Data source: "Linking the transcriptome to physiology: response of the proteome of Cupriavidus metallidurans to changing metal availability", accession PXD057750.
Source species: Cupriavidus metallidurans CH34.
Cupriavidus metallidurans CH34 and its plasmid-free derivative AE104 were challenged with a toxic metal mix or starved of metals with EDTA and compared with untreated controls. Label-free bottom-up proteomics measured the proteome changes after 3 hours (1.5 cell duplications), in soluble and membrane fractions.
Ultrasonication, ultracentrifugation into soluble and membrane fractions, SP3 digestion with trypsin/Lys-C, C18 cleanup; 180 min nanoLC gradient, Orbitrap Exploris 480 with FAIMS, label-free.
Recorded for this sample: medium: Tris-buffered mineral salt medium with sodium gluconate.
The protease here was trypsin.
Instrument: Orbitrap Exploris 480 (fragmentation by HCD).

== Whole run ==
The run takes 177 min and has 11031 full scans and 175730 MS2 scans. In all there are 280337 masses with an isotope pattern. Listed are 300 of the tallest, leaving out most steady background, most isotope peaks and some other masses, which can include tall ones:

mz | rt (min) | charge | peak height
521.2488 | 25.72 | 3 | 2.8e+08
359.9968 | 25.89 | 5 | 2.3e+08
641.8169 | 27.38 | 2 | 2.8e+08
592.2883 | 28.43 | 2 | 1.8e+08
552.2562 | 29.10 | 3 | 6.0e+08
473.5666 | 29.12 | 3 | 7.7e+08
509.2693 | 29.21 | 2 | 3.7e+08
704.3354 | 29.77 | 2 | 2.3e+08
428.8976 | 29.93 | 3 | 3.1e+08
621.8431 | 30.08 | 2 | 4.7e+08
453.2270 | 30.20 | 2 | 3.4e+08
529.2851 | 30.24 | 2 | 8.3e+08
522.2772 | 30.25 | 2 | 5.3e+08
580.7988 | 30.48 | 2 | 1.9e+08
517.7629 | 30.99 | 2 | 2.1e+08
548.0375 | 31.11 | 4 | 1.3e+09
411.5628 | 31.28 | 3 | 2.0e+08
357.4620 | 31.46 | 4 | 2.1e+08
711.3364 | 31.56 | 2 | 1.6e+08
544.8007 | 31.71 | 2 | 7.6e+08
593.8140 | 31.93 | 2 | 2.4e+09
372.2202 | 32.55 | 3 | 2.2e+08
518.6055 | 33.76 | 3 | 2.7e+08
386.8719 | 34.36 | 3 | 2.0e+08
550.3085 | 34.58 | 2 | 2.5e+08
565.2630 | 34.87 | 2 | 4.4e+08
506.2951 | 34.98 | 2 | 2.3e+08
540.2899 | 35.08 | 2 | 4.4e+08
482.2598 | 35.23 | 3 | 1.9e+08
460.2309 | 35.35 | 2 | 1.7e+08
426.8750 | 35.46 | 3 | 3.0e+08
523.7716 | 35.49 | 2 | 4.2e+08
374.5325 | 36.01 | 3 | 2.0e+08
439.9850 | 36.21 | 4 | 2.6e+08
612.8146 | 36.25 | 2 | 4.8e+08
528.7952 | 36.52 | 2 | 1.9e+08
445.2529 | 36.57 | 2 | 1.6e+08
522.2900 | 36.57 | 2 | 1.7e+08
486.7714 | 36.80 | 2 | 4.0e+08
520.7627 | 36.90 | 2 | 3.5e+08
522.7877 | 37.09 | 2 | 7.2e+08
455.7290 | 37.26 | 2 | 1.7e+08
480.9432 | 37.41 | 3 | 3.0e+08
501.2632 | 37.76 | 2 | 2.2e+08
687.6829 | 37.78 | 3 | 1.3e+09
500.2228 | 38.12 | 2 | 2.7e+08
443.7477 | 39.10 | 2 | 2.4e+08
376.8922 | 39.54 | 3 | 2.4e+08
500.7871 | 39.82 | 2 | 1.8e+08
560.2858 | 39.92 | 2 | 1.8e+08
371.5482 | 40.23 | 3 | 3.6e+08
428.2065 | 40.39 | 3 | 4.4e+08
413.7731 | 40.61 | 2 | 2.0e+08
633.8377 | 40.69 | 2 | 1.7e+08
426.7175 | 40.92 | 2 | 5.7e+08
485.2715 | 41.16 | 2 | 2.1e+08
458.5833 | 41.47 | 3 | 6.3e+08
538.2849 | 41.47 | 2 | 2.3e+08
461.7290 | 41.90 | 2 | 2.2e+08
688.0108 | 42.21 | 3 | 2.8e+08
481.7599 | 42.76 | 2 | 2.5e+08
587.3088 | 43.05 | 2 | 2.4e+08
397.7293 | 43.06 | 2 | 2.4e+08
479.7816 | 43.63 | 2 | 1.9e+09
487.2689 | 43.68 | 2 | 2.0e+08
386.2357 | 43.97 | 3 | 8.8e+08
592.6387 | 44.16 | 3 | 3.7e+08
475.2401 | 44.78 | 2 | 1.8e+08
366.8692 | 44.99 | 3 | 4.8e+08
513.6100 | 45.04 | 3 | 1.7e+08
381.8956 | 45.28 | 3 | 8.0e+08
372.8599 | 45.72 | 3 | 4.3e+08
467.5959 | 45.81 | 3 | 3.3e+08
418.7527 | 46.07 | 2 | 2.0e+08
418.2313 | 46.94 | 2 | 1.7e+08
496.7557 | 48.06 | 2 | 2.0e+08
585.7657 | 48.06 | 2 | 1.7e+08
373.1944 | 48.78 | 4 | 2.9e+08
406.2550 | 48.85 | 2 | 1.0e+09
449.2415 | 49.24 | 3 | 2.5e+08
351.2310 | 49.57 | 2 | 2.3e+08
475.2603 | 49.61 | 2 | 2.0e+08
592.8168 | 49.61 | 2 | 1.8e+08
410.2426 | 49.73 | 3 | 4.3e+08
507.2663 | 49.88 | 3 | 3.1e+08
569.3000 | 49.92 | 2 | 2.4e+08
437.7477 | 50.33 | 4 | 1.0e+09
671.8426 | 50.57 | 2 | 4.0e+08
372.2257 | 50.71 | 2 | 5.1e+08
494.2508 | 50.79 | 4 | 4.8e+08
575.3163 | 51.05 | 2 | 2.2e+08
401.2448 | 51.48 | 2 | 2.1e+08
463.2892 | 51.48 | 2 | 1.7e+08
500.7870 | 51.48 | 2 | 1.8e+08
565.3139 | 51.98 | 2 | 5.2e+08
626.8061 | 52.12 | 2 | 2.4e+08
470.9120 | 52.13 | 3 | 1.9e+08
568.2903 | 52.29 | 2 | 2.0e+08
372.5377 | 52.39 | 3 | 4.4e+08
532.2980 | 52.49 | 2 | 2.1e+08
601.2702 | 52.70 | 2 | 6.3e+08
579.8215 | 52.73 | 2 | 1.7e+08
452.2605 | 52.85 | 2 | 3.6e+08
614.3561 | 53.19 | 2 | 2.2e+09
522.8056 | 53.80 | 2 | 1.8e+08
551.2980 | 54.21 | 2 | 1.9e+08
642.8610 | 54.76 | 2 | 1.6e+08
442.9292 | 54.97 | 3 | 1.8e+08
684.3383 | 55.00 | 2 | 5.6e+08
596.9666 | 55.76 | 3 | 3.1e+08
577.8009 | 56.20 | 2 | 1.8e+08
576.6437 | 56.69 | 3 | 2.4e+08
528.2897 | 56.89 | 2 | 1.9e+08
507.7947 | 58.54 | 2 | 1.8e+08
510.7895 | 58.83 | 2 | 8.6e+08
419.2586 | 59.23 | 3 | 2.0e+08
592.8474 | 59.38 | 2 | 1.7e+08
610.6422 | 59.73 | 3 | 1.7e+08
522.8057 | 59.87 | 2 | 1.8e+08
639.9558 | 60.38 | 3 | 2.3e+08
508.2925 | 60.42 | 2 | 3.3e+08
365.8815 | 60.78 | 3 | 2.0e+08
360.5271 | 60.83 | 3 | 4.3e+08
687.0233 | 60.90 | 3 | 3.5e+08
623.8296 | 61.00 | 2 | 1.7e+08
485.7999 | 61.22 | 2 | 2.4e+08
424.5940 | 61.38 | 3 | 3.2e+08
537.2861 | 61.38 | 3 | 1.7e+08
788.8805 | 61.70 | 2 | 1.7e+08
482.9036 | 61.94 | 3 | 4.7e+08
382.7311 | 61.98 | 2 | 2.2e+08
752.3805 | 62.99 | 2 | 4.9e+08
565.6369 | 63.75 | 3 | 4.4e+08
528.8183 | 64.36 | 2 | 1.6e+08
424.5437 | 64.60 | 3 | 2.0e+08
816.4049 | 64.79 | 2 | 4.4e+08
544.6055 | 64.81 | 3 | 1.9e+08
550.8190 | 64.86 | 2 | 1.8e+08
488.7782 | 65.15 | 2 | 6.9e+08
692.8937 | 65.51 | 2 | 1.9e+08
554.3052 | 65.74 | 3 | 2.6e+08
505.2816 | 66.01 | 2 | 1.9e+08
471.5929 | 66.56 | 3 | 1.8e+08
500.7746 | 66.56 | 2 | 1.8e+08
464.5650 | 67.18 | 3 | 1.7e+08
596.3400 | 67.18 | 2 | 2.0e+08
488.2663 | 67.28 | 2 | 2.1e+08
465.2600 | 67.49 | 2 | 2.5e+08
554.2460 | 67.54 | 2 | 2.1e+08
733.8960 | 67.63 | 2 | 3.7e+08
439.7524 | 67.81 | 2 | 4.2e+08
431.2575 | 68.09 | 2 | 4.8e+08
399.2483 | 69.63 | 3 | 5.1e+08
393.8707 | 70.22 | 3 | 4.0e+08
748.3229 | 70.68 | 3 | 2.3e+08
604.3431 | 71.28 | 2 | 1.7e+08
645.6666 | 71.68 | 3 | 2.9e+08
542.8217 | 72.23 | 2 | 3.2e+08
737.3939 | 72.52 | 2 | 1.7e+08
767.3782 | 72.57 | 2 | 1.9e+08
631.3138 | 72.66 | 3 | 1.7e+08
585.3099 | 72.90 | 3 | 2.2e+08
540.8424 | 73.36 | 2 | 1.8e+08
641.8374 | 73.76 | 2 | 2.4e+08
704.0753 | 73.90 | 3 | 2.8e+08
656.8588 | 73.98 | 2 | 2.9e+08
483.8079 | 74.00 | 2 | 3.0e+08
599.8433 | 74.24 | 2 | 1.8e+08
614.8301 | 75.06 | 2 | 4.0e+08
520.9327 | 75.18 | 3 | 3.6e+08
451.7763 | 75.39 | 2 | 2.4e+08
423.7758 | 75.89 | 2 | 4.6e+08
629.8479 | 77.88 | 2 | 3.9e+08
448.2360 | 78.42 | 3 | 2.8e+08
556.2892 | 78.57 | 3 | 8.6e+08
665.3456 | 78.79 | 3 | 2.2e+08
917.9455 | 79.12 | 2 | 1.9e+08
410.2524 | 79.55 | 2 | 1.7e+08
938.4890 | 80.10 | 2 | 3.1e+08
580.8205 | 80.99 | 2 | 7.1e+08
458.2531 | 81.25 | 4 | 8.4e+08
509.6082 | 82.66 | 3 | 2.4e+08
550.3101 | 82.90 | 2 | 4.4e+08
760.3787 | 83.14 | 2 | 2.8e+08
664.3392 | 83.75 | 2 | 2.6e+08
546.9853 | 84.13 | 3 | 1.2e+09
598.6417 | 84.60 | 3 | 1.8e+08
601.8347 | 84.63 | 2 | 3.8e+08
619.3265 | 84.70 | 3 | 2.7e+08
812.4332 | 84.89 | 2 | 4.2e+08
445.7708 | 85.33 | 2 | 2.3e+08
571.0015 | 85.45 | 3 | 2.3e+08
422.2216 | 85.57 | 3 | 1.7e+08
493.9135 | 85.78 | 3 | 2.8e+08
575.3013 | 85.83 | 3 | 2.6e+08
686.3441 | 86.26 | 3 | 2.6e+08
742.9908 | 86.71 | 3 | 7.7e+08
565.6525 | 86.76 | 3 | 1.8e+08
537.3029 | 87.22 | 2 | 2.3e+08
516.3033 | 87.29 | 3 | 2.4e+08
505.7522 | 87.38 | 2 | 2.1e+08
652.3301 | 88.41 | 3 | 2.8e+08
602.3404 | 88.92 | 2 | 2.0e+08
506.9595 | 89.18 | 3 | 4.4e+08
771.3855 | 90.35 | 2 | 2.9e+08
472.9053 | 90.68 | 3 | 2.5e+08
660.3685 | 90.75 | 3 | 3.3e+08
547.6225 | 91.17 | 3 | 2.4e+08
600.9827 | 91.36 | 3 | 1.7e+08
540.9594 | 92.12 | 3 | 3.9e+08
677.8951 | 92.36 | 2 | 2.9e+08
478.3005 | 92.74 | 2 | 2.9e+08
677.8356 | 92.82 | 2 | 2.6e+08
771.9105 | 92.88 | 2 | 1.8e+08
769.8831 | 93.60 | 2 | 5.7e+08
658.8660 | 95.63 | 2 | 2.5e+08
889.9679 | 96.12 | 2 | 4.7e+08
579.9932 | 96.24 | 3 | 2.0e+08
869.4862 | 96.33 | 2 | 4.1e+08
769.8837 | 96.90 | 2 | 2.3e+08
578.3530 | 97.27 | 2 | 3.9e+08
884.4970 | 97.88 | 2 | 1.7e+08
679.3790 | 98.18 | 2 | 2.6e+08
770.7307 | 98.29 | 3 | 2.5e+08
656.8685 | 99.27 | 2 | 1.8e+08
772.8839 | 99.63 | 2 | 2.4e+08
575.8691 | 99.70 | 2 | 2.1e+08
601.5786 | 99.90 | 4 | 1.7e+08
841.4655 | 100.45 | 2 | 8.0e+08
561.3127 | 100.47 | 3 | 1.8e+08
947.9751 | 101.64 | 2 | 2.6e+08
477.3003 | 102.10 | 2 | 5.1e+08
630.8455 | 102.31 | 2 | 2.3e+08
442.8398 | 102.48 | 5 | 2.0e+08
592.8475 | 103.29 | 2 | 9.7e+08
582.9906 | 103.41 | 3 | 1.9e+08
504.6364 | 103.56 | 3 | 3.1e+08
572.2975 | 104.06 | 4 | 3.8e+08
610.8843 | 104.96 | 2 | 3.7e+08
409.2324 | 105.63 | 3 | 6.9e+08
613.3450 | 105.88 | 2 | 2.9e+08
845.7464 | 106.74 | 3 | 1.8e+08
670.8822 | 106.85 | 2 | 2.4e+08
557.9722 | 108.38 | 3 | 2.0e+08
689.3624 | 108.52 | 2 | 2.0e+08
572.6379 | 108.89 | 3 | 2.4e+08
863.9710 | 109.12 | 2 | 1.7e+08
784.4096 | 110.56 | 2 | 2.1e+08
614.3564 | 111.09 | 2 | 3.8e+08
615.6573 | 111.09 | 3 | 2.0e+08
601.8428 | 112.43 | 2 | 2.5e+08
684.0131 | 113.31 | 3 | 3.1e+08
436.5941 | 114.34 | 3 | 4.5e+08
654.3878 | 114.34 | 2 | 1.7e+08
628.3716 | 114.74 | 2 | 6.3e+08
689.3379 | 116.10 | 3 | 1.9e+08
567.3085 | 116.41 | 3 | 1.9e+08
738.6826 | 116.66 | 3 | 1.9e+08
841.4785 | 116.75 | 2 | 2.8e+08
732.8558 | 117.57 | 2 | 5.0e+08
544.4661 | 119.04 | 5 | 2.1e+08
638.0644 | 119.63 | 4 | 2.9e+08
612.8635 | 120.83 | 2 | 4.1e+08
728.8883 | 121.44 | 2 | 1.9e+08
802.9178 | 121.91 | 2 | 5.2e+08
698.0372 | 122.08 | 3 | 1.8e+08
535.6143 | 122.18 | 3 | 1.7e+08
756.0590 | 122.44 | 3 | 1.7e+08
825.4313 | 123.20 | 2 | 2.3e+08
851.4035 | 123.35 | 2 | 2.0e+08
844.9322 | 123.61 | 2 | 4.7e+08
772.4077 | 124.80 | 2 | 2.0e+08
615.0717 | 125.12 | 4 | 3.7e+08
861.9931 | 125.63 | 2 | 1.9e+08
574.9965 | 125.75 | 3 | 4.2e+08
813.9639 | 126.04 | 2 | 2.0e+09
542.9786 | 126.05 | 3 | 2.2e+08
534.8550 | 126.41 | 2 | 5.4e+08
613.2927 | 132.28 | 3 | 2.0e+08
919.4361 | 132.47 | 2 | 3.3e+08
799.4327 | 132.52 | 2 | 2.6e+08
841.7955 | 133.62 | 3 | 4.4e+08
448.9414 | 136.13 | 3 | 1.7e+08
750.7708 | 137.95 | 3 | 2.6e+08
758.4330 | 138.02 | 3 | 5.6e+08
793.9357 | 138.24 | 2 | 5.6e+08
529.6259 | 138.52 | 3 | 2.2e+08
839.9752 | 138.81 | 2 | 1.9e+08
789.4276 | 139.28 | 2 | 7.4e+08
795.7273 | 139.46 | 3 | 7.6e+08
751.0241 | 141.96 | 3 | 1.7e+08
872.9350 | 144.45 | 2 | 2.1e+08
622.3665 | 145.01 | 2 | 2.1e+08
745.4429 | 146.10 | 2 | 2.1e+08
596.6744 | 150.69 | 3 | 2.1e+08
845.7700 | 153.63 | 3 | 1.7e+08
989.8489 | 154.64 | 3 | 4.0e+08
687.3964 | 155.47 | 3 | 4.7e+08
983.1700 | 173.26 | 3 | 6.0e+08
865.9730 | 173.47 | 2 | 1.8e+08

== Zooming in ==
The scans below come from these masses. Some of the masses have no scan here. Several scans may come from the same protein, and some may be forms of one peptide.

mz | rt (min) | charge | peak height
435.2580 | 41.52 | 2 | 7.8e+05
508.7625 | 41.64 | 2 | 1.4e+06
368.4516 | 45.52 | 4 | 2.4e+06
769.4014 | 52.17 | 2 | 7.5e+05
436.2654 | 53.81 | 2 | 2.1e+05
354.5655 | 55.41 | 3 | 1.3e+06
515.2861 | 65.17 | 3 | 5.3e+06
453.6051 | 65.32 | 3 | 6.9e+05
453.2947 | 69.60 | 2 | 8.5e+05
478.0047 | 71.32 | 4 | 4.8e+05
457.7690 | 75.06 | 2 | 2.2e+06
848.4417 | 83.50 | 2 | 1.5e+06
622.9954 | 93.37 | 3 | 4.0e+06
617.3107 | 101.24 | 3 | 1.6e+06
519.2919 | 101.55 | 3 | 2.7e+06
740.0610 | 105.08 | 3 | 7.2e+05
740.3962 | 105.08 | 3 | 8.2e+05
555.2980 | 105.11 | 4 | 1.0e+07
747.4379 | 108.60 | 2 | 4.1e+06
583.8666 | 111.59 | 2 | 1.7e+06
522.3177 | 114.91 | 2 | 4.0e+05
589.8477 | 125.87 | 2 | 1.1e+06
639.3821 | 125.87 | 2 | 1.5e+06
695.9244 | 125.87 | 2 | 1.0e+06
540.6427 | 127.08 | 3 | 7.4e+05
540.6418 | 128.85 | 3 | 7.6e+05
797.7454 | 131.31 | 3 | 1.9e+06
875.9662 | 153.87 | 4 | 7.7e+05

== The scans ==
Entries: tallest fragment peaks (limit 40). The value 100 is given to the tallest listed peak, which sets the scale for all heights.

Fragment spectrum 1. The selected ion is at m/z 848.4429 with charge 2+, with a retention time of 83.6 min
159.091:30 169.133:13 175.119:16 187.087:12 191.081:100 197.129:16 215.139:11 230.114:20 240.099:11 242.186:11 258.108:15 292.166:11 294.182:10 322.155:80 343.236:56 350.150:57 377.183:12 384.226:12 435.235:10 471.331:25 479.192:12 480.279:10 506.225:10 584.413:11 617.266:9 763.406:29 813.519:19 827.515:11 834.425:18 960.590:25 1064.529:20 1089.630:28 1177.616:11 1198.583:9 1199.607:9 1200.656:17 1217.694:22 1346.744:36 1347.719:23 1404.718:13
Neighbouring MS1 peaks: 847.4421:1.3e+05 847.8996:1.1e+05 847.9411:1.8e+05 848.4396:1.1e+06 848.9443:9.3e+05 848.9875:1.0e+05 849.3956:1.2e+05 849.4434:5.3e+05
Fragment ions:
159.091: immonium W
169.133: internal PV-CO
197.129: internal PV
230.114: internal TQ
240.099: internal EQ-H2O
242.186: internal LK
258.108: internal EQ
322.155: a(2)
343.236: y(3)
350.150: b(2)
377.183: internal FTQ
471.331: y(4)
479.192: b(3)
506.225: internal QEFT
584.413: y(5)
813.519: y(7)
960.590: y(8)
1089.630: y(9)
1200.656: y(10)-NH3
1217.694: y(10)
1346.744: y(11)
Best hit: YWEQEFTQLKPVK
P(correct): 99%

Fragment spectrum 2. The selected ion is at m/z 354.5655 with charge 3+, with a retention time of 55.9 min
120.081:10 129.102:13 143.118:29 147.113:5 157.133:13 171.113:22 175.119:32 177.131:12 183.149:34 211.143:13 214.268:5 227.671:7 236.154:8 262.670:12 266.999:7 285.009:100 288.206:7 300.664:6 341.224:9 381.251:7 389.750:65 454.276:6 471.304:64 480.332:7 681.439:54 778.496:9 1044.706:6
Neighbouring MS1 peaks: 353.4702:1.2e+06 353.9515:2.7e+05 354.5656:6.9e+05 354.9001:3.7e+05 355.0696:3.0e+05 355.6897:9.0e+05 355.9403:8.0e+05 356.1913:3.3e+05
Fragment ions:
143.118: a(2)
171.113: b(2)
175.119: y(1)
183.149: internal LP-CO
211.143: internal LP
236.154: y(4) 2+
341.224: y(6) 2+
381.251: b(4)
389.750: y(7) 2+
454.276: y(4)-NH3
471.304: y(4)
681.439: y(6)
778.496: y(7)
Best hit: VALPPIPAKR
P(correct): 99%

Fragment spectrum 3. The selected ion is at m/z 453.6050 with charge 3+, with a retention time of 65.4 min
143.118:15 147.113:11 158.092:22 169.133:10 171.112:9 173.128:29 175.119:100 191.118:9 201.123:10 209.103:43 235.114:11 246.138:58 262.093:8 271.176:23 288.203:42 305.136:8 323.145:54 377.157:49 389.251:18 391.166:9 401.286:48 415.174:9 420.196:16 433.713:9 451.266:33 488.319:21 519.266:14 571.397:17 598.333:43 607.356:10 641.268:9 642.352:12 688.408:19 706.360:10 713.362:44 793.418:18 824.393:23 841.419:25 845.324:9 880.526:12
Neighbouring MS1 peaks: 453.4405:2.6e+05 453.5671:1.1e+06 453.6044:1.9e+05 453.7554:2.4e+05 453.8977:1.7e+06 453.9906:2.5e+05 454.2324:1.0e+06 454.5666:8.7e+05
Fragment ions:
158.092: y(1)-NH3
175.119: y(1)
271.176: y(2)-NH3
288.203: y(2)
389.251: y(3)
488.319: y(4)
Best hit: KLEGSGVSIVTLR
P(correct): 90%

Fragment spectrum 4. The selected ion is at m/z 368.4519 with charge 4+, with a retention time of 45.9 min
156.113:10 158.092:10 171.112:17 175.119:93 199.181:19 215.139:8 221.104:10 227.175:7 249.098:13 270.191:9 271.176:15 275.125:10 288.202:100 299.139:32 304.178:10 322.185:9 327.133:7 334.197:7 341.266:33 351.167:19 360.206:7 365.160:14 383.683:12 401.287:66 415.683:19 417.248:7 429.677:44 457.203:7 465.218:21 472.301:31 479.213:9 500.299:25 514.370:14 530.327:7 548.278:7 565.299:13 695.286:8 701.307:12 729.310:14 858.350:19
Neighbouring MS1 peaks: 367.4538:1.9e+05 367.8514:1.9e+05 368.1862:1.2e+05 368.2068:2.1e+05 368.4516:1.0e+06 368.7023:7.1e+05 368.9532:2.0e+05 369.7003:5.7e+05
Fragment ions:
158.092: y(1)-NH3
175.119: y(1)
199.181: internal LL-CO
227.175: internal LL
270.191: y(2)-H2O
271.176: y(2)-NH3
275.125: internal HH
288.202: y(2)
299.139: a(2)
327.133: b(2)
365.160: b(5) 2+
401.287: y(3)
429.677: b(6) 2+
479.213: b(7) 2+
514.370: y(4)
729.310: b(5)
858.350: b(6)
Best hit: YYQHHEVLLIR
P(correct): 99%

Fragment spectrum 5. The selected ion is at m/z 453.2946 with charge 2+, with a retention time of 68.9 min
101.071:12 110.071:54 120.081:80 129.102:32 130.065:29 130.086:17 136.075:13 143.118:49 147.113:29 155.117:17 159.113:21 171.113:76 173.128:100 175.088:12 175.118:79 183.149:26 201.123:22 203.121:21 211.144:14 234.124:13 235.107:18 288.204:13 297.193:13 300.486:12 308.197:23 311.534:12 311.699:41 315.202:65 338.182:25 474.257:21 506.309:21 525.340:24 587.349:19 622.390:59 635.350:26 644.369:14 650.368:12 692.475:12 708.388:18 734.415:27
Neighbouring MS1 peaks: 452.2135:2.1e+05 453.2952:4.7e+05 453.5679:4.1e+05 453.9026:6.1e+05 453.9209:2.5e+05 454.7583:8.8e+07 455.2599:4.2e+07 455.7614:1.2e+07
Relative to scan 2, the neutral mass is about 156.10 Da lighter. The peaks in common include that scan's b(2). Moved by the same mass, divided by the ion's charge: scan 2's y(4) to 315.202 (y(3) here), y(6) to 525.340 (y(5) here), y(7) to 622.390 (y(6) here), y(7) 2+ to 311.699 (y(6) 2+ here).
Fragment ions:
129.102: y(1)-H2O
130.086: y(1)-NH3
143.118: a(2)
147.113: y(1)
171.113: b(2)
201.123: y(2)-NH3
297.193: y(3)-H2O
308.197: internal LPP
311.699: y(6) 2+
315.202: y(3)
525.340: y(5)
622.390: y(6)
Best hit: VALPPIPAK
P(correct): 99%

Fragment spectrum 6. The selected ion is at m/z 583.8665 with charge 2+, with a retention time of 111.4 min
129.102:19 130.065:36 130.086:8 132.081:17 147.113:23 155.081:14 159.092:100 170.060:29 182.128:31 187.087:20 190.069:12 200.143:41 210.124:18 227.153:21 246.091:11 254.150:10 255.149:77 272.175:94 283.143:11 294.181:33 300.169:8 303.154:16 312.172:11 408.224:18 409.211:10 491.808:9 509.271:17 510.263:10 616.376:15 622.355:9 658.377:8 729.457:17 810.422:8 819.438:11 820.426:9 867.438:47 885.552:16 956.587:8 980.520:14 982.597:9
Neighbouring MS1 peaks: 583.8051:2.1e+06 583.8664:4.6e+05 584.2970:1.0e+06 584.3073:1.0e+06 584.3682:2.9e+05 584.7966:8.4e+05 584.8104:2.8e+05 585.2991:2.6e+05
Fragment ions:
491.808: y(9) 2+
616.376: y(5)
729.457: y(6)
885.552: y(8)
982.597: y(9)
Best hit: IAPGVLSQILR
P(correct): 90%
Another precursor seems to contribute: WLGGMLTNFK, charge 2, m/z 583.80; its peaks: y(1) 147.113, y(2) 294.181, b(2) 300.169, y(3) 408.224, y(4) 509.271, y(5) 622.355, y(8) 867.438, y(9) 980.520

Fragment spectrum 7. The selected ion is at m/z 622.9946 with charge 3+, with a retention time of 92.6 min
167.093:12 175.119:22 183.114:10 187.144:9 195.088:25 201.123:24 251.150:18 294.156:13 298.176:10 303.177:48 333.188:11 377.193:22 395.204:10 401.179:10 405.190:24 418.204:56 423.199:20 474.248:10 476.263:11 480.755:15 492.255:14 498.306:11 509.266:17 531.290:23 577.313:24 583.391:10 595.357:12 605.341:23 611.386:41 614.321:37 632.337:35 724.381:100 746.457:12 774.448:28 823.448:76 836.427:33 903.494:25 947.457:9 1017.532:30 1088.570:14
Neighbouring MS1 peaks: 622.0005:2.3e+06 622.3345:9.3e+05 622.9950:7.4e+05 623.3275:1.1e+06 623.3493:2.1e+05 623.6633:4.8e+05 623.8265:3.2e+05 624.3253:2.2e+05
Fragment ions:
175.119: y(1)
303.177: y(3)
401.179: y(4)-NH3
418.204: y(4)
498.306: b(4)
531.290: y(5)
583.391: a(5)
611.386: b(5)
614.321: y(6)-H2O
632.337: y(6)
746.457: a(6)
774.448: b(6)
836.427: y(8)
903.494: b(7)
947.457: y(9)-NH3
1088.570: b(9)
Best hit: IRDLLYEQGFTIN[Deamidated]GAR
P(correct): 99%

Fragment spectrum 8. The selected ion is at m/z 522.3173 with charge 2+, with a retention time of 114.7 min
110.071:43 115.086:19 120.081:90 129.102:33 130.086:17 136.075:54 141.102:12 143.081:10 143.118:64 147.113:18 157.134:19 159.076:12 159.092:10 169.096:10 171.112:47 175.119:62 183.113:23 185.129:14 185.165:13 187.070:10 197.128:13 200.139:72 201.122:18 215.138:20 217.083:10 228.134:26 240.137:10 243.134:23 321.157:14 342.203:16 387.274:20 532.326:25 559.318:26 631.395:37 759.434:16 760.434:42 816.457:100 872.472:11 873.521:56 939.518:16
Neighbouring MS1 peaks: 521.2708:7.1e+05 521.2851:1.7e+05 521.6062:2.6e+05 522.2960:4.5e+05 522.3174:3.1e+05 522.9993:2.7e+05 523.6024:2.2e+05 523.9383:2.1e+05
Fragment ions:
143.118: a(2)
171.112: b(2)
175.119: y(1)
342.203: internal VLE
532.326: y(4)
631.395: y(5)
760.434: y(6)
873.521: y(7)
Best hit: AVLEVLLMR
P(correct): 95%

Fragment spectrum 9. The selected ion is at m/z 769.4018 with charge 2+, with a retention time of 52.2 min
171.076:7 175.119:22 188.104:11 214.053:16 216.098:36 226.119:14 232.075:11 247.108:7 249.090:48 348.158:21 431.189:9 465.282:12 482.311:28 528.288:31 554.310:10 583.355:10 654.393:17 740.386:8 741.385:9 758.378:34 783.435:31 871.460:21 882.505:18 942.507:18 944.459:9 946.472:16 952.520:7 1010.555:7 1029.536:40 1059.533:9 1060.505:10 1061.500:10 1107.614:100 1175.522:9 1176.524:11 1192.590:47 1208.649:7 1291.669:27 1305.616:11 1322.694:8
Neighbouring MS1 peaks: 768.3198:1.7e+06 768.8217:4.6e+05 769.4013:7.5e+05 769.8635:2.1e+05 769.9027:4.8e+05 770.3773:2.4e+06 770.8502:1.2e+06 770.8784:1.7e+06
Fragment ions:
175.119: y(1)
188.104: a(2)
216.098: b(2)
226.119: internal PQ
431.189: b(4)
465.282: y(4)-NH3
482.311: y(4)
554.310: y(10) 2+
583.355: y(5)
654.393: y(6)
783.435: y(7)
882.505: y(8)
1010.555: y(9)
1107.614: y(10)
1208.649: y(11)
1322.694: y(12)
Best hit: NTNTPQVEATPPLR
P(correct): 99%
Another precursor seems to contribute: TM[Oxidation]VYSAITEPGAGAR, charge 2, m/z 770.38; its peaks: b(2) 249.090, b(3) 348.158, y(6) 528.288, y(8) 758.378, y(9) 871.460, y(11) 1029.536, y(12) 1192.590, y(13) 1291.669

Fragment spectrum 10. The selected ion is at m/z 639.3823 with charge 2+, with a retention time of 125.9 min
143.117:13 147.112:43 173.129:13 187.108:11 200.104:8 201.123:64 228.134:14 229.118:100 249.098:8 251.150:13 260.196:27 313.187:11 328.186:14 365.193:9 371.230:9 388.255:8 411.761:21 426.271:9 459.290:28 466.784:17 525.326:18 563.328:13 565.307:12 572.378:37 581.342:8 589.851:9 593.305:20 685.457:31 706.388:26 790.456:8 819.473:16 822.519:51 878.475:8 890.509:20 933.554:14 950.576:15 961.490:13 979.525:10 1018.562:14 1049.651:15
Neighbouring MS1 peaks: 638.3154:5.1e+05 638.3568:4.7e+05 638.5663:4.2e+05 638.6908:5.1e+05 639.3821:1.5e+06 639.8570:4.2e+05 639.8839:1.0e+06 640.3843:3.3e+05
Fragment ions:
147.112: y(1)
200.104: internal AQ
201.123: a(2)
228.134: internal VQ
229.118: b(2)
251.150: internal HL
260.196: y(2)
313.187: internal LAQ
328.186: b(3)
365.193: internal VQH
371.230: y(3)-NH3
388.255: y(3)
411.761: y(7) 2+
426.271: internal LLAQ
459.290: y(4)
525.326: y(9) 2+
565.307: a(5)
572.378: y(5)
589.851: y(10) 2+
593.305: b(5)
685.457: y(6)
706.388: b(6)
819.473: b(7)
822.519: y(7)
890.509: b(8)
933.554: y(8)-NH3
950.576: y(8)
1018.562: b(9)
1049.651: y(9)
Best hit: VEVQHLLAQLK
P(correct): 99%

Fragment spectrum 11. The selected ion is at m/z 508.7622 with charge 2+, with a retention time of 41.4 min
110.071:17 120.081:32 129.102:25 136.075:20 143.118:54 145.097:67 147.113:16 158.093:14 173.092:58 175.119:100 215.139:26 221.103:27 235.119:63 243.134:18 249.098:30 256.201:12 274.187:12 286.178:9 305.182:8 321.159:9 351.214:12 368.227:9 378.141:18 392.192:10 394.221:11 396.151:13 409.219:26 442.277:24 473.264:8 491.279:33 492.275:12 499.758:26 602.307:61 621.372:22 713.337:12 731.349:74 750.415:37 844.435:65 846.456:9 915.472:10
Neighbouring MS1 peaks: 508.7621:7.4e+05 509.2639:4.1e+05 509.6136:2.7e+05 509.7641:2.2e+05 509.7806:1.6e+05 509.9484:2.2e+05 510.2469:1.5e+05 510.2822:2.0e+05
Fragment ions:
145.097: a(2)
158.093: y(1)-NH3
173.092: b(2)
175.119: y(1)
215.139: internal LE-CO
243.134: internal LE
286.178: b(3)
368.227: y(3)-NH3
442.277: y(4)
499.758: precursor-H2O 2+
602.307: y(5)
713.337: y(6)-H2O
731.349: y(6)
844.435: y(7)
915.472: y(8)
Best hit: TALEC[Carbamidomethyl]GPLR
P(correct): 99%

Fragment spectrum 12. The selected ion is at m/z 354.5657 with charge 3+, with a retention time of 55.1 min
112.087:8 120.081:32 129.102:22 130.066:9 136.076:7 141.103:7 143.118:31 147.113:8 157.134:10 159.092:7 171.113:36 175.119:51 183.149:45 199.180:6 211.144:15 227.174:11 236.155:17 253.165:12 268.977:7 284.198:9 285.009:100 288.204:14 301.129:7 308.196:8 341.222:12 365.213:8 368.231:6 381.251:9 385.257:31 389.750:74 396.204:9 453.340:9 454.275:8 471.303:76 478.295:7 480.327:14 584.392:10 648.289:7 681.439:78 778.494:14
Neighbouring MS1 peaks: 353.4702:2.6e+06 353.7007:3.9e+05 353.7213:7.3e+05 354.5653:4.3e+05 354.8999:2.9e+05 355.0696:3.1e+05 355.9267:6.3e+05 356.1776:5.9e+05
The same precursor as scan 2. Shared peaks include that scan's b(4), y(1), y(4), y(4) 2+, y(6), y(6) 2+, y(7) and y(7) 2+.
Fragment ions:
112.087: immonium R-NH3
143.118: a(2)
171.113: b(2)
175.119: y(1)
183.149: internal LP-CO
211.144: internal LP
236.155: y(4) 2+
284.198: b(3)
308.196: internal LPP
341.222: y(6) 2+
381.251: b(4)
389.750: y(7) 2+
454.275: y(4)-NH3
471.303: y(4)
478.295: b(5)
584.392: y(5)
681.439: y(6)
778.494: y(7)
Best hit: VALPPIPAKR
P(correct): 99%

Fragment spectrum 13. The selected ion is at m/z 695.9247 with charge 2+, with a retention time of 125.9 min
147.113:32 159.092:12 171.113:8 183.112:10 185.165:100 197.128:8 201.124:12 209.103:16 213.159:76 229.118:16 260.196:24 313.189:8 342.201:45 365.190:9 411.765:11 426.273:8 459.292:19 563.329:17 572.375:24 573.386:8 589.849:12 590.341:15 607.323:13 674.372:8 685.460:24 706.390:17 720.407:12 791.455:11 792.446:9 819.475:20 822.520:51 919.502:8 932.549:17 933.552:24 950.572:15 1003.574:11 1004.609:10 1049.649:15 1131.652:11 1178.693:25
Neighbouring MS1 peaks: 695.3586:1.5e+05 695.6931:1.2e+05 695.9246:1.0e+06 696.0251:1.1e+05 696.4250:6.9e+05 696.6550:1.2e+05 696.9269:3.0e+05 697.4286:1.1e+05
Compared with scan 10, the neutral mass is about 113.08 Da heavier. The two peak together, so the shorter may have broken off the longer in the ion source. Shared peaks include that scan's y(4), y(5), y(6), y(7), y(7) 2+, y(8), y(9) and y(10) 2+. Moved by the same mass: that scan's b(2) to 342.201 (b(3) here), b(5) to 706.390 (b(6) here), b(6) to 819.475 (b(7) here), b(7) to 932.549 (b(8) here), b(8) to 1003.574 (b(9) here).
Fragment ions:
147.113: y(1)
185.165: a(2)
201.124: internal VE-CO
213.159: b(2)
229.118: internal VE
260.196: y(2)
313.189: internal LAQ
342.201: b(3)
411.765: y(7) 2+
426.273: internal LLAQ
459.292: y(4)
572.375: y(5)
589.849: y(10) 2+
685.460: y(6)
706.390: b(6)
819.475: b(7)
822.520: y(7)
932.549: b(8)
933.552: y(8)-NH3
950.572: y(8)
1003.574: b(9)
1049.649: y(9)
1131.652: b(10)
1178.693: y(10)
Best hit: LVEVQHLLAQLK
P(correct): 99%

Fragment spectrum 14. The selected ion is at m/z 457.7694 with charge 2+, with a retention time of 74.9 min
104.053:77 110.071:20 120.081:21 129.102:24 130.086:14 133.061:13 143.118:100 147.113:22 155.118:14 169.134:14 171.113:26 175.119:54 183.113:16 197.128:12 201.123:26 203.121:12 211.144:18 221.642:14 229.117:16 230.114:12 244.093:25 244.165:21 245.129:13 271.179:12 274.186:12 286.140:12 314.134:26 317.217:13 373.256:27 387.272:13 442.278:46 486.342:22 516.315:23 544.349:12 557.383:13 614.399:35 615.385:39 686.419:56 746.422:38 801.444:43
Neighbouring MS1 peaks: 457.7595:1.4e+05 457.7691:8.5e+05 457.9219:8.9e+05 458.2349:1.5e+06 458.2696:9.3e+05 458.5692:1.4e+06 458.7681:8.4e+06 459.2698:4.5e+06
Fragment ions:
175.119: y(1)
201.123: a(2)
229.117: b(2)
271.179: y(2)-NH3
286.140: b(3)
387.272: y(3)
516.315: y(4)
686.419: y(6)
801.444: y(7)
Best hit: LDGLEVLR
P(correct): 99%

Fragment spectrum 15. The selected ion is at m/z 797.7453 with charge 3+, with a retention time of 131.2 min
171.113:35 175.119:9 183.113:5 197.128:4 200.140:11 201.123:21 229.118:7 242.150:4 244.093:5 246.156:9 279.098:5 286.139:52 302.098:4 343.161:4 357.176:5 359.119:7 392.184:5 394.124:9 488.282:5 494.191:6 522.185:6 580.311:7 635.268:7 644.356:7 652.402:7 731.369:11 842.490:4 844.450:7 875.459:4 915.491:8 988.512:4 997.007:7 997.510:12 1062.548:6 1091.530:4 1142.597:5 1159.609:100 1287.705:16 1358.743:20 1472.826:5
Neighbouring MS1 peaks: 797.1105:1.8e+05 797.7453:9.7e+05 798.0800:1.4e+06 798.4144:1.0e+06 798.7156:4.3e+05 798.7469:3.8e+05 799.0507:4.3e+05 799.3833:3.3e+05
Fragment ions:
171.113: b(2)
175.119: y(1)
200.140: internal AK
201.123: internal LD-CO
229.118: internal LD
242.150: internal LGA
244.093: internal NE
246.156: y(2)
279.098: internal DY
286.139: b(3)
302.098: internal ADD
357.176: internal LNE
359.119: internal GADD
392.184: internal DYL
394.124: internal DDY
488.282: y(4)
580.311: y(10) 2+
644.356: y(11) 2+
731.369: y(6)
844.450: y(7)
875.459: y(15) 2+
915.491: y(8)
997.007: y(18) 2+
997.510: y(18) 2+ isotope
1062.548: y(9)
1159.609: y(10)
1287.705: y(11)
1358.743: y(12)
Best hit: GLDLGADDYLAKPFALNELEAR
P(correct): 99%

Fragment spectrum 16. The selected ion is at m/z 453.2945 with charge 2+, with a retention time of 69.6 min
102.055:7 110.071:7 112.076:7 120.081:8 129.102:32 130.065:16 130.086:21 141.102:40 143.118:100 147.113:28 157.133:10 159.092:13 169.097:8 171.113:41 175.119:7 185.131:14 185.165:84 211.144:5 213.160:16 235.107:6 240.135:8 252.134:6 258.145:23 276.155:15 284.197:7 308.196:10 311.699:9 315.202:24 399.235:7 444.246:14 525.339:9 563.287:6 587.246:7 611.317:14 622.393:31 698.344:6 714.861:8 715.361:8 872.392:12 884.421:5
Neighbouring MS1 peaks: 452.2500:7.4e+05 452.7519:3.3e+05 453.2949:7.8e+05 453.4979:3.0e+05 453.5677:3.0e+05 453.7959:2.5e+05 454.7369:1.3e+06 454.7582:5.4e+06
The same precursor as scan 5. Recurring here: that scan's b(2), y(1), y(3), y(5), y(6) and y(6) 2+.
Fragment ions:
129.102: y(1)-H2O
130.086: y(1)-NH3
143.118: a(2)
147.113: y(1)
171.113: b(2)
284.197: b(3)
308.196: internal LPP
311.699: y(6) 2+
315.202: y(3)
525.339: y(5)
622.393: y(6)
Best hit: VALPPIPAK
P(correct): 98%

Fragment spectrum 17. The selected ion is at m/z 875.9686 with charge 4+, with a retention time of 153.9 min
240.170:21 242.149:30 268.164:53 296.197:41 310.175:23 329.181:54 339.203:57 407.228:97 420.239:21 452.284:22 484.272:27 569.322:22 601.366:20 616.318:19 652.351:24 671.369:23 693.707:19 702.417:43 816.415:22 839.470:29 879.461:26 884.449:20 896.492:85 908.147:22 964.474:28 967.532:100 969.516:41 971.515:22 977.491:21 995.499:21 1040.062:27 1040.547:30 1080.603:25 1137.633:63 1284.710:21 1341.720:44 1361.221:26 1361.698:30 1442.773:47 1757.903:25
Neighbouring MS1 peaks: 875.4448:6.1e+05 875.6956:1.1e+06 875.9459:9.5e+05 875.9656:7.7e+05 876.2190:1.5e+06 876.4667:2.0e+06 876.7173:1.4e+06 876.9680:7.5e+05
Fragment ions:
242.149: internal GIA
268.164: internal PGI
329.181: b(3)
339.203: internal PGIA
420.239: y(7) 2+
452.284: internal PGIAL
484.272: y(9) 2+
569.322: y(11) 2+
601.366: y(5)
671.369: y(13) 2+
693.707: y(20) 3+
702.417: y(6)
839.470: y(7)
879.461: y(17) 2+
896.492: y(8)
967.532: y(9)
971.515: y(19) 2+
1040.062: y(20) 2+
1080.603: y(10)
1137.633: y(11)
1284.710: y(12)
1341.720: y(13)
1361.221: y(26) 2+
1442.773: y(14)
1757.903: y(17)
Best hit: LNTPGIALAELDDVHAITDVTGFGIAGHTLELAR
P(correct): 90%

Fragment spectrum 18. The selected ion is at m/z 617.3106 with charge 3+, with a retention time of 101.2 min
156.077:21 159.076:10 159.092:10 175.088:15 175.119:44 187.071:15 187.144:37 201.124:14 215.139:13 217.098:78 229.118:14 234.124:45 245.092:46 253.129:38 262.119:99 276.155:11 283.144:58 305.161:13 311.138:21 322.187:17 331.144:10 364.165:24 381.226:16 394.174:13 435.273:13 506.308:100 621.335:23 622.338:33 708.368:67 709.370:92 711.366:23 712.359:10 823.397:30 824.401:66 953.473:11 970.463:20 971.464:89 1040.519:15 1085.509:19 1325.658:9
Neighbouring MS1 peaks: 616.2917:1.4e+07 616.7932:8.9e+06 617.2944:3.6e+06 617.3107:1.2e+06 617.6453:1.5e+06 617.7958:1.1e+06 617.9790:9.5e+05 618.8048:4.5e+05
Fragment ions:
156.077: y(1)
253.129: y(2)
283.144: a(2)
311.138: b(2)
381.226: y(3)
394.174: b(3)-H2O
711.366: y(6)
953.473: y(8)
1040.519: y(9)
1325.658: y(12)
Best hit: YFTIGEVSELC[Carbamidomethyl]AVKPH
P(correct): 99%

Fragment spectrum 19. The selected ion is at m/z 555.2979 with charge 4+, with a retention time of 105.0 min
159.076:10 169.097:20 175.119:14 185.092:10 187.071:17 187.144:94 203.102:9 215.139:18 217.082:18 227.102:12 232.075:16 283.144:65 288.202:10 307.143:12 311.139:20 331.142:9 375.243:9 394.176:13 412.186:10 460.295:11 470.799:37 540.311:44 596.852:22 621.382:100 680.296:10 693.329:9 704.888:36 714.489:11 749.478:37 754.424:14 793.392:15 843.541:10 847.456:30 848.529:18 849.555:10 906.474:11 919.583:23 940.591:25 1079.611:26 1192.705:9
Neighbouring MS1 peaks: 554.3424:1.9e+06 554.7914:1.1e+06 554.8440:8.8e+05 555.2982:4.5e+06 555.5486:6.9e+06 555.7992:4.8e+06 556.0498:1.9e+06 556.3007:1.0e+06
Against scan 18, this peptide measures about 368.25 Da heavier. The peaks in common include that scan's b(2). Moved by the same mass: that scan's y(2) to 621.382 (y(5) here), y(3) to 749.478 (y(6) here), y(6) to 1079.611 (y(9) here).
Fragment ions:
159.076: internal GE-CO
175.119: y(1)
187.071: internal GE
187.144: internal TI-CO
215.139: internal TI
217.082: internal SE
232.075: internal C[Carbamidomethyl]A
283.144: a(2)
288.202: y(2)
311.139: b(2)
331.142: internal C[Carbamidomethyl]AV
375.243: y(6) 2+
394.176: b(3)-H2O
412.186: b(3)
460.295: y(8) 2+
540.311: y(9) 2+
596.852: y(10) 2+
621.382: y(5)
693.329: b(6)-H2O
704.888: y(12) 2+
749.478: y(6)
754.424: y(13) 2+
847.456: y(15) 2+
919.583: y(8)
1079.611: y(9)
1192.705: y(10)
Best hit: YFTIGEVSELC[Carbamidomethyl]AVKPHVLR
P(correct): 99%

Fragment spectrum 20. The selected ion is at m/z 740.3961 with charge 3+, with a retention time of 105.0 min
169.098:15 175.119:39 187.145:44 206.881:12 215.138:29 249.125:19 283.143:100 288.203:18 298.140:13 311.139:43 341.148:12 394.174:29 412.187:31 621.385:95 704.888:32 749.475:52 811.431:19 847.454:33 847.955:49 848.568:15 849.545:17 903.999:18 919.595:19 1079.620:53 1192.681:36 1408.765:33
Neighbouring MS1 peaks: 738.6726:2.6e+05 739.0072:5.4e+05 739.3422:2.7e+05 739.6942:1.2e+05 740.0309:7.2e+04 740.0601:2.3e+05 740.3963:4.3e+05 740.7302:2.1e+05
Fragment ions:
175.119: y(1)
187.145: internal TI-CO
215.138: internal TI
249.125: internal FT
283.143: a(2)
288.203: y(2)
311.139: b(2)
394.174: b(3)-H2O
412.187: b(3)
621.385: y(5)
704.888: y(12) 2+
749.475: y(6)
847.454: y(15) 2+
847.955: y(15) 2+ isotope
903.999: y(16) 2+
919.595: y(8)
1079.620: y(9)
1192.681: y(10)
1408.765: y(12)
Best hit: YFTIGEVSELC[Carbamidomethyl]AVKPHVLR selected as M+1
P(correct): 99%

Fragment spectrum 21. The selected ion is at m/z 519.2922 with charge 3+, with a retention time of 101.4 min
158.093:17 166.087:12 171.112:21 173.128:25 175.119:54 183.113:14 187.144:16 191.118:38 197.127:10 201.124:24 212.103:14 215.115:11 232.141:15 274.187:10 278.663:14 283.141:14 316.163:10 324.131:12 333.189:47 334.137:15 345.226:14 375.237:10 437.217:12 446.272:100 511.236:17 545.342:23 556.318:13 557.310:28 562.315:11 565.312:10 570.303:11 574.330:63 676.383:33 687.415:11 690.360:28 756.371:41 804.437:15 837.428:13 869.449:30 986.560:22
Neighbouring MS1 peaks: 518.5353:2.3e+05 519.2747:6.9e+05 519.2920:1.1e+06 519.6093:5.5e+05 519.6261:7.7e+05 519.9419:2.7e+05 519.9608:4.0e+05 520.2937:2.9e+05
Fragment ions:
158.093: y(1)-NH3
175.119: y(1)
191.118: a(2)
215.115: y(2)-NH3
232.141: y(2)
278.663: y(5)-H2O 2+
316.163: y(3)-NH3
324.131: internal HGE
333.189: y(3)
437.217: internal LHGE
446.272: y(4)
556.318: y(5)-H2O
557.310: y(5)-NH3
562.315: y(10) 2+
570.303: b(5)
574.330: y(5)
687.415: y(6)
756.371: b(7)
869.449: b(8)
986.560: y(9)
Best hit: AFTLHGELLQLTGR
P(correct): 99%

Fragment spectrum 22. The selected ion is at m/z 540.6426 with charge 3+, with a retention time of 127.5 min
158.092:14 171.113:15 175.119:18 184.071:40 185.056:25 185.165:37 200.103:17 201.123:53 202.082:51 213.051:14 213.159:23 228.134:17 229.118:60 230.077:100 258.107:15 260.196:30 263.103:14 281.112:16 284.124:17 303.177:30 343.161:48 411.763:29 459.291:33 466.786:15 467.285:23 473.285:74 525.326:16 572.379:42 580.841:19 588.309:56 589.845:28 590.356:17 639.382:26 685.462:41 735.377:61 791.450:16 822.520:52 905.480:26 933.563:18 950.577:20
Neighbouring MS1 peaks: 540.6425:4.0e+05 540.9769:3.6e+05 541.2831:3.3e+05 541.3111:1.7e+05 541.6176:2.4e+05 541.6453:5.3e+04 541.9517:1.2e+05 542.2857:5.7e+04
Against scan 13, this peptide measures about 229.07 Da heavier. Shared peaks include that scan's y(2), y(4), y(5), y(6), y(7), y(7) 2+, y(8) and y(10) 2+.
Fragment ions:
185.165: internal LV-CO
200.103: internal AQ
201.123: internal DL-CO
202.082: a(2)
213.051: b(2)-NH3
213.159: internal LV
228.134: internal VQ
229.118: internal DL
230.077: b(2)
260.196: y(2)
343.161: b(3)
411.763: y(7) 2+
459.291: y(4)
525.326: y(9) 2+
572.379: y(5)
580.841: y(10)-H2O 2+
589.845: y(10) 2+
639.382: y(11) 2+
685.462: y(6)
822.520: y(7)
950.577: y(8)
Best hit: NDLVEVQHLLAQLK
P(correct): 99%

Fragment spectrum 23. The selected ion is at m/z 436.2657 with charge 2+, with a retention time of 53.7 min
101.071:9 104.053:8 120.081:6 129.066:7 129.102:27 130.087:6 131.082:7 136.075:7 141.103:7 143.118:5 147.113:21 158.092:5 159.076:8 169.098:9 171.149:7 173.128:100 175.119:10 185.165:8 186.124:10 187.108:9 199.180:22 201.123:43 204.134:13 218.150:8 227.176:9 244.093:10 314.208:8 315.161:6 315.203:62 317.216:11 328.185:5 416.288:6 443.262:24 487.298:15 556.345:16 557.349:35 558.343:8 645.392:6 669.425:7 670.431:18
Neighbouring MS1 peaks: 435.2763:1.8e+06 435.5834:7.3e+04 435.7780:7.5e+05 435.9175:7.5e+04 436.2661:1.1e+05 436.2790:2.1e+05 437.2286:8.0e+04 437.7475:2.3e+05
Fragment ions:
101.071: a(2)
129.066: b(2)
129.102: y(1)-H2O
130.087: y(1)-NH3
147.113: y(1)
186.124: y(2)-H2O
187.108: y(2)-NH3
204.134: y(2)
244.093: b(3)
317.216: y(3)
416.288: y(4)
Best hit: AGDVLVLGK
P(correct): 99%

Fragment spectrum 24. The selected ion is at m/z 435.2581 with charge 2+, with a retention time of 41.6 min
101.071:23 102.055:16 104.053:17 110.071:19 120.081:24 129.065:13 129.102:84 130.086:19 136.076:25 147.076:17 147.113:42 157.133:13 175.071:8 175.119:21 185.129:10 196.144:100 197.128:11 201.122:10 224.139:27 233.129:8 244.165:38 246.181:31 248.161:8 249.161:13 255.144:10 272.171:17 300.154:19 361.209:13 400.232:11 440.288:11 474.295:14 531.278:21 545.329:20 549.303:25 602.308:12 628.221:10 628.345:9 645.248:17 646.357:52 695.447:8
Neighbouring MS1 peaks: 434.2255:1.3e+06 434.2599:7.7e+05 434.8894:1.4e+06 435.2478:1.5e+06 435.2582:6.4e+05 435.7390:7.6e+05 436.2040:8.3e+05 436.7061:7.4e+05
Fragment ions:
129.102: y(1)-H2O
130.086: y(1)-NH3
147.076: a(2)
147.113: y(1)
175.071: b(2)
244.165: y(2)
440.288: y(4)
695.447: y(7)
Best hit: SSAALPVPK
P(correct): 99%

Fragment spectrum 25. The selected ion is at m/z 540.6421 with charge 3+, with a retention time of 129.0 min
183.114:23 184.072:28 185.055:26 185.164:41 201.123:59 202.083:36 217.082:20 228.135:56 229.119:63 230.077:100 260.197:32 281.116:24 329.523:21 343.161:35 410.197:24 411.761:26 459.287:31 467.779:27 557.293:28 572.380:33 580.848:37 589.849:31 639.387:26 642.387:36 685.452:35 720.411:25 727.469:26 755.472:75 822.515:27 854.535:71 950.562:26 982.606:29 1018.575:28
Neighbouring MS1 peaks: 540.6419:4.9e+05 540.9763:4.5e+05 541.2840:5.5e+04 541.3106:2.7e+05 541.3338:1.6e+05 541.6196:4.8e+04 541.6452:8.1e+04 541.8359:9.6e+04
The same precursor as scan 22, but 2 min later. The peaks in common include scan 22's y(4), y(5), y(6), y(7), y(7) 2+, y(8), y(10) 2+ and y(11) 2+.
Fragment ions:
202.083: a(2)
230.077: b(2)
260.197: y(2)
343.161: b(3)
411.761: y(7) 2+
459.287: y(4)
572.380: y(5)
580.848: y(10)-H2O 2+
589.849: y(10) 2+
639.387: y(11) 2+
685.452: y(6)
822.515: y(7)
950.562: y(8)
Best hit: NDLVEVQHLLAQLK
P(correct): 99%

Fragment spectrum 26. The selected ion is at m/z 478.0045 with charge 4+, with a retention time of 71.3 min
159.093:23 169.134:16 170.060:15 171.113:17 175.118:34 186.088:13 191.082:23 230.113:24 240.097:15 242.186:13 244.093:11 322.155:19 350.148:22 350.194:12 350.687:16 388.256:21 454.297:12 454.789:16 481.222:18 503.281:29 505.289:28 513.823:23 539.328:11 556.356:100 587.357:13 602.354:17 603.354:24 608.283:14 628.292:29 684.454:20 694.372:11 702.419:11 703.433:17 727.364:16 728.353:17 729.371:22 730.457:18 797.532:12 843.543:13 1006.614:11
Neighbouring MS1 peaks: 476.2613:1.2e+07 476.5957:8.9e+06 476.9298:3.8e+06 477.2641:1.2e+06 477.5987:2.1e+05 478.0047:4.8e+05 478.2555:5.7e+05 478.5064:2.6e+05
Against scan 1, the neutral mass is about 213.12 Da heavier. The peaks in common include that scan's b(2). Moved by the same mass: scan 1's y(3) to 556.356 (y(4) here), y(4) to 684.454 (y(5) here), y(5) to 797.532 (y(6) here).
Fragment ions:
159.093: immonium W
175.118: y(1)
322.155: a(2)
350.148: b(2)
454.789: y(7)-NH3 2+
513.823: y(8) 2+
539.328: y(4)-NH3
556.356: y(4)
587.357: y(9) 2+
684.454: y(5)
797.532: y(6)
Best hit: YWEQEFTQLKPVK[Carbamidomethyl]R
P(correct): 70%

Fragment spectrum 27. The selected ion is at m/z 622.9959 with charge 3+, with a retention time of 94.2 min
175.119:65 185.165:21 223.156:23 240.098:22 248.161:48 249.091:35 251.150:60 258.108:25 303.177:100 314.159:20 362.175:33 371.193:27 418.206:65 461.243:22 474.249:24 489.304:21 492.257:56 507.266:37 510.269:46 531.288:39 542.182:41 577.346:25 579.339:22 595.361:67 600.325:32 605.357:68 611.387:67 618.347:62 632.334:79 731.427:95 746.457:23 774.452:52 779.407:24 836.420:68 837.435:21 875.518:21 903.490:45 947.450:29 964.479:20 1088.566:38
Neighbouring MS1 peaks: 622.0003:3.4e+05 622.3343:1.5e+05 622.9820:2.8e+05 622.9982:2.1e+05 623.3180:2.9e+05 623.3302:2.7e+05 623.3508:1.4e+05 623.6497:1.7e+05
Same precursor as scan 7, but 2 min later. The peaks in common include that scan's b(7), b(9), y(1), y(3), y(4), y(5), y(6) and y(8).
Fragment ions:
175.119: y(1)
240.098: internal EQ-H2O
258.108: internal EQ
303.177: y(3)
418.206: y(4)
507.266: b(8)-H2O 2+
531.288: y(5)
611.387: b(5)
632.334: y(6)
746.457: a(6)
774.452: b(6)
779.407: y(7)
836.420: y(8)
903.490: b(7)
947.450: y(9)-NH3
964.479: y(9)
1088.566: b(9)
Best hit: IRDLLYEQGFTIN[Deamidated]GAR
P(correct): 99%

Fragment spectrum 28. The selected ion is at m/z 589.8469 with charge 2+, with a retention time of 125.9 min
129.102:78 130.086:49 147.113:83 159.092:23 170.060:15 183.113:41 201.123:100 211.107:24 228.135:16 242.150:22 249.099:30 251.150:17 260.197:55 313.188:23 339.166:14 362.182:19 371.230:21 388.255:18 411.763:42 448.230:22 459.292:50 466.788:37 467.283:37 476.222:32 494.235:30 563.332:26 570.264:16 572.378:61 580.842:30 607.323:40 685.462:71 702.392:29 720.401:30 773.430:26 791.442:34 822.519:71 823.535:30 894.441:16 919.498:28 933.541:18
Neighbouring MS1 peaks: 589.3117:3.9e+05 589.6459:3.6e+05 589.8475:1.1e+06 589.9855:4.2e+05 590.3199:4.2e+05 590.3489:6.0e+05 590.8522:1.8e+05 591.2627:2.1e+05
Against scan 10, the neutral mass is about 99.07 Da lighter. The two peak together, so the shorter may have broken off the longer in the ion source. The peaks in common include scan 10's y(1), y(2), y(3), y(4), y(5), y(6), y(7) and y(7) 2+. Shifted by that mass: that scan's b(5) to 494.235 (b(4) here), b(6) to 607.323 (b(5) here), b(7) to 720.401 (b(6) here), b(8) to 791.442 (b(7) here), b(9) to 919.498 (b(8) here).
Fragment ions:
129.102: y(1)-H2O
130.086: y(1)-NH3
147.113: y(1)
201.123: a(2)
211.107: b(2)-H2O
228.135: internal VQ
242.150: internal QL
251.150: internal HL
260.197: y(2)
313.188: internal LAQ
339.166: b(3)-H2O
371.230: y(3)-NH3
388.255: y(3)
411.763: y(7) 2+
459.292: y(4)
467.283: y(8)-NH3 2+
476.222: b(4)-H2O
494.235: b(4)
572.378: y(5)
580.842: precursor-H2O 2+
607.323: b(5)
685.462: y(6)
702.392: b(6)-H2O
720.401: b(6)
773.430: b(7)-H2O
791.442: b(7)
822.519: y(7)
919.498: b(8)
Best hit: EVQHLLAQLK
P(correct): 99%

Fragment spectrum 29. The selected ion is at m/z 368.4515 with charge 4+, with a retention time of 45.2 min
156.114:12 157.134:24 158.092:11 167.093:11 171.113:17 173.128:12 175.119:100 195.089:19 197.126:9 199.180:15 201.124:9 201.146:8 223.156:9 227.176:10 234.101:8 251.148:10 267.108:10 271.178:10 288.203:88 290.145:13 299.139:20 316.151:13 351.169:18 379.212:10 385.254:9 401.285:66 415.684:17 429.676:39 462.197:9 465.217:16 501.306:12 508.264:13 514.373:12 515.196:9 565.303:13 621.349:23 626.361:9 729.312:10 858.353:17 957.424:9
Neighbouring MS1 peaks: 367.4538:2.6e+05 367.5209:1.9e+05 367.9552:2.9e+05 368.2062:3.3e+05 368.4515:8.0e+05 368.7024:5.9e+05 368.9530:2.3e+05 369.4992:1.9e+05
The same precursor as scan 4. The peaks in common include that scan's b(5), b(6), b(6) 2+, y(1), y(2), y(3) and y(4).
Fragment ions:
158.092: y(1)-NH3
175.119: y(1)
199.180: internal LL-CO
201.146: y(3) 2+
227.176: internal LL
267.108: internal HE
271.178: y(2)-NH3
288.203: y(2)
299.139: a(2)
401.285: y(3)
429.676: b(6) 2+
514.373: y(4)
729.312: b(5)
858.353: b(6)
957.424: b(7)
Best hit: YYQHHEVLLIR
P(correct): 99%

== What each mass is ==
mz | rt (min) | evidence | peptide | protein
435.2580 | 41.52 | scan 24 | SSAALPVPK | selD
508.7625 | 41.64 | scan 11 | TALEC[Carbamidomethyl]GPLR | DNA-binding response regulator in two-component regulatory system (Q1LMW6)
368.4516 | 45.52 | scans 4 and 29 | YYQHHEVLLIR | Transcriptional regulator, MerR family (Q1LP73)
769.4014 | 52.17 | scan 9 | NTNTPQVEATPPLR | selD
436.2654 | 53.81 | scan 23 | AGDVLVLGK | selD
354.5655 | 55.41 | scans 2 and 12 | VALPPIPAKR | Transcriptional regulator, MerR family (Q1LP73)
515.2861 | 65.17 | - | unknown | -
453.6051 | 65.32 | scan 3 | KLEGSGVSIVTLR | DNA-binding response regulator in two-component regulatory system (Q1LMW6)
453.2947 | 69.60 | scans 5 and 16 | VALPPIPAK | Transcriptional regulator, MerR family (Q1LP73)
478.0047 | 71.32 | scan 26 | YWEQEFTQLKPVK[Carbamidomethyl]R (uncertain) | Transcriptional regulator, MerR family (Q1LP73), if the peptide is right
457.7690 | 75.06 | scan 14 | LDGLEVLR | DNA-binding response regulator in two-component regulatory system (Q1LMW6)
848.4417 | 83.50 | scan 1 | YWEQEFTQLKPVK | Transcriptional regulator, MerR family (Q1LP73)
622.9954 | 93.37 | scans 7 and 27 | IRDLLYEQGFTIN[Deamidated]GAR | Transcriptional regulator, MerR family (Q1LP73)
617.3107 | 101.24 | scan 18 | YFTIGEVSELC[Carbamidomethyl]AVKPH | Transcriptional regulator, MerR family (Q1LP73)
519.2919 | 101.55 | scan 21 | AFTLHGELLQLTGR | DNA-binding response regulator in two-component regulatory system (Q1LMW6)
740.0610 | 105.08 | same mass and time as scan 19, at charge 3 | YFTIGEVSELC[Carbamidomethyl]AVKPHVLR | Transcriptional regulator, MerR family (Q1LP73)
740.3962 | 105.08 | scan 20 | YFTIGEVSELC[Carbamidomethyl]AVKPHVLR selected as M+1 | Transcriptional regulator, MerR family (Q1LP73)
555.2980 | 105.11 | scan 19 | YFTIGEVSELC[Carbamidomethyl]AVKPHVLR | Transcriptional regulator, MerR family (Q1LP73)
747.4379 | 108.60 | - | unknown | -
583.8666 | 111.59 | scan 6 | IAPGVLSQILR | selD
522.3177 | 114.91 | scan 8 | AVLEVLLMR | DNA-binding response regulator in two-component regulatory system (Q1LMW6)
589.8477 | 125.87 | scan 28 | EVQHLLAQLK | Transcriptional regulator, MerR family (Q1LP73)
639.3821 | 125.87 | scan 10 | VEVQHLLAQLK | Transcriptional regulator, MerR family (Q1LP73)
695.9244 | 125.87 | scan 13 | LVEVQHLLAQLK | Transcriptional regulator, MerR family (Q1LP73)
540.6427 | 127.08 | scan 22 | NDLVEVQHLLAQLK | Transcriptional regulator, MerR family (Q1LP73)
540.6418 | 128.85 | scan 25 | NDLVEVQHLLAQLK | Transcriptional regulator, MerR family (Q1LP73)
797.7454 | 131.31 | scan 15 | GLDLGADDYLAKPFALNELEAR | DNA-binding response regulator in two-component regulatory system (Q1LMW6)
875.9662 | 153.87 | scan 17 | LNTPGIALAELDDVHAITDVTGFGIAGHTLELAR | selD

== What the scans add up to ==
- Scans 1, 2, 4, 5, 7, 10, 12, 13, 16, 18, 19, 20, 22, 25, 27, 28 and 29: 11 peptides of Transcriptional regulator, MerR family (Rmet_1167, Q1LP73). These scans cover residues 9-50, 57-67, 69-84 and 125-138 of its 144 residues. Scan 26 may belong here too.
- Scans 3, 8, 11, 14, 15 and 21: 6 peptides of DNA-binding response regulator in two-component regulatory system (Rmet_1627, Q1LMW6). These scans cover residues 57-64, 90-111, 125-133, 140-153, 156-164 and 200-212 of its 230 residues.
- Scans 6, 9, 17, 23 and 24: 5 peptides of Selenide, water dikinase (selD, Q1LGJ8). These scans cover residues 2-15, 29-48, 178-186 and 217-250 of its 357 residues.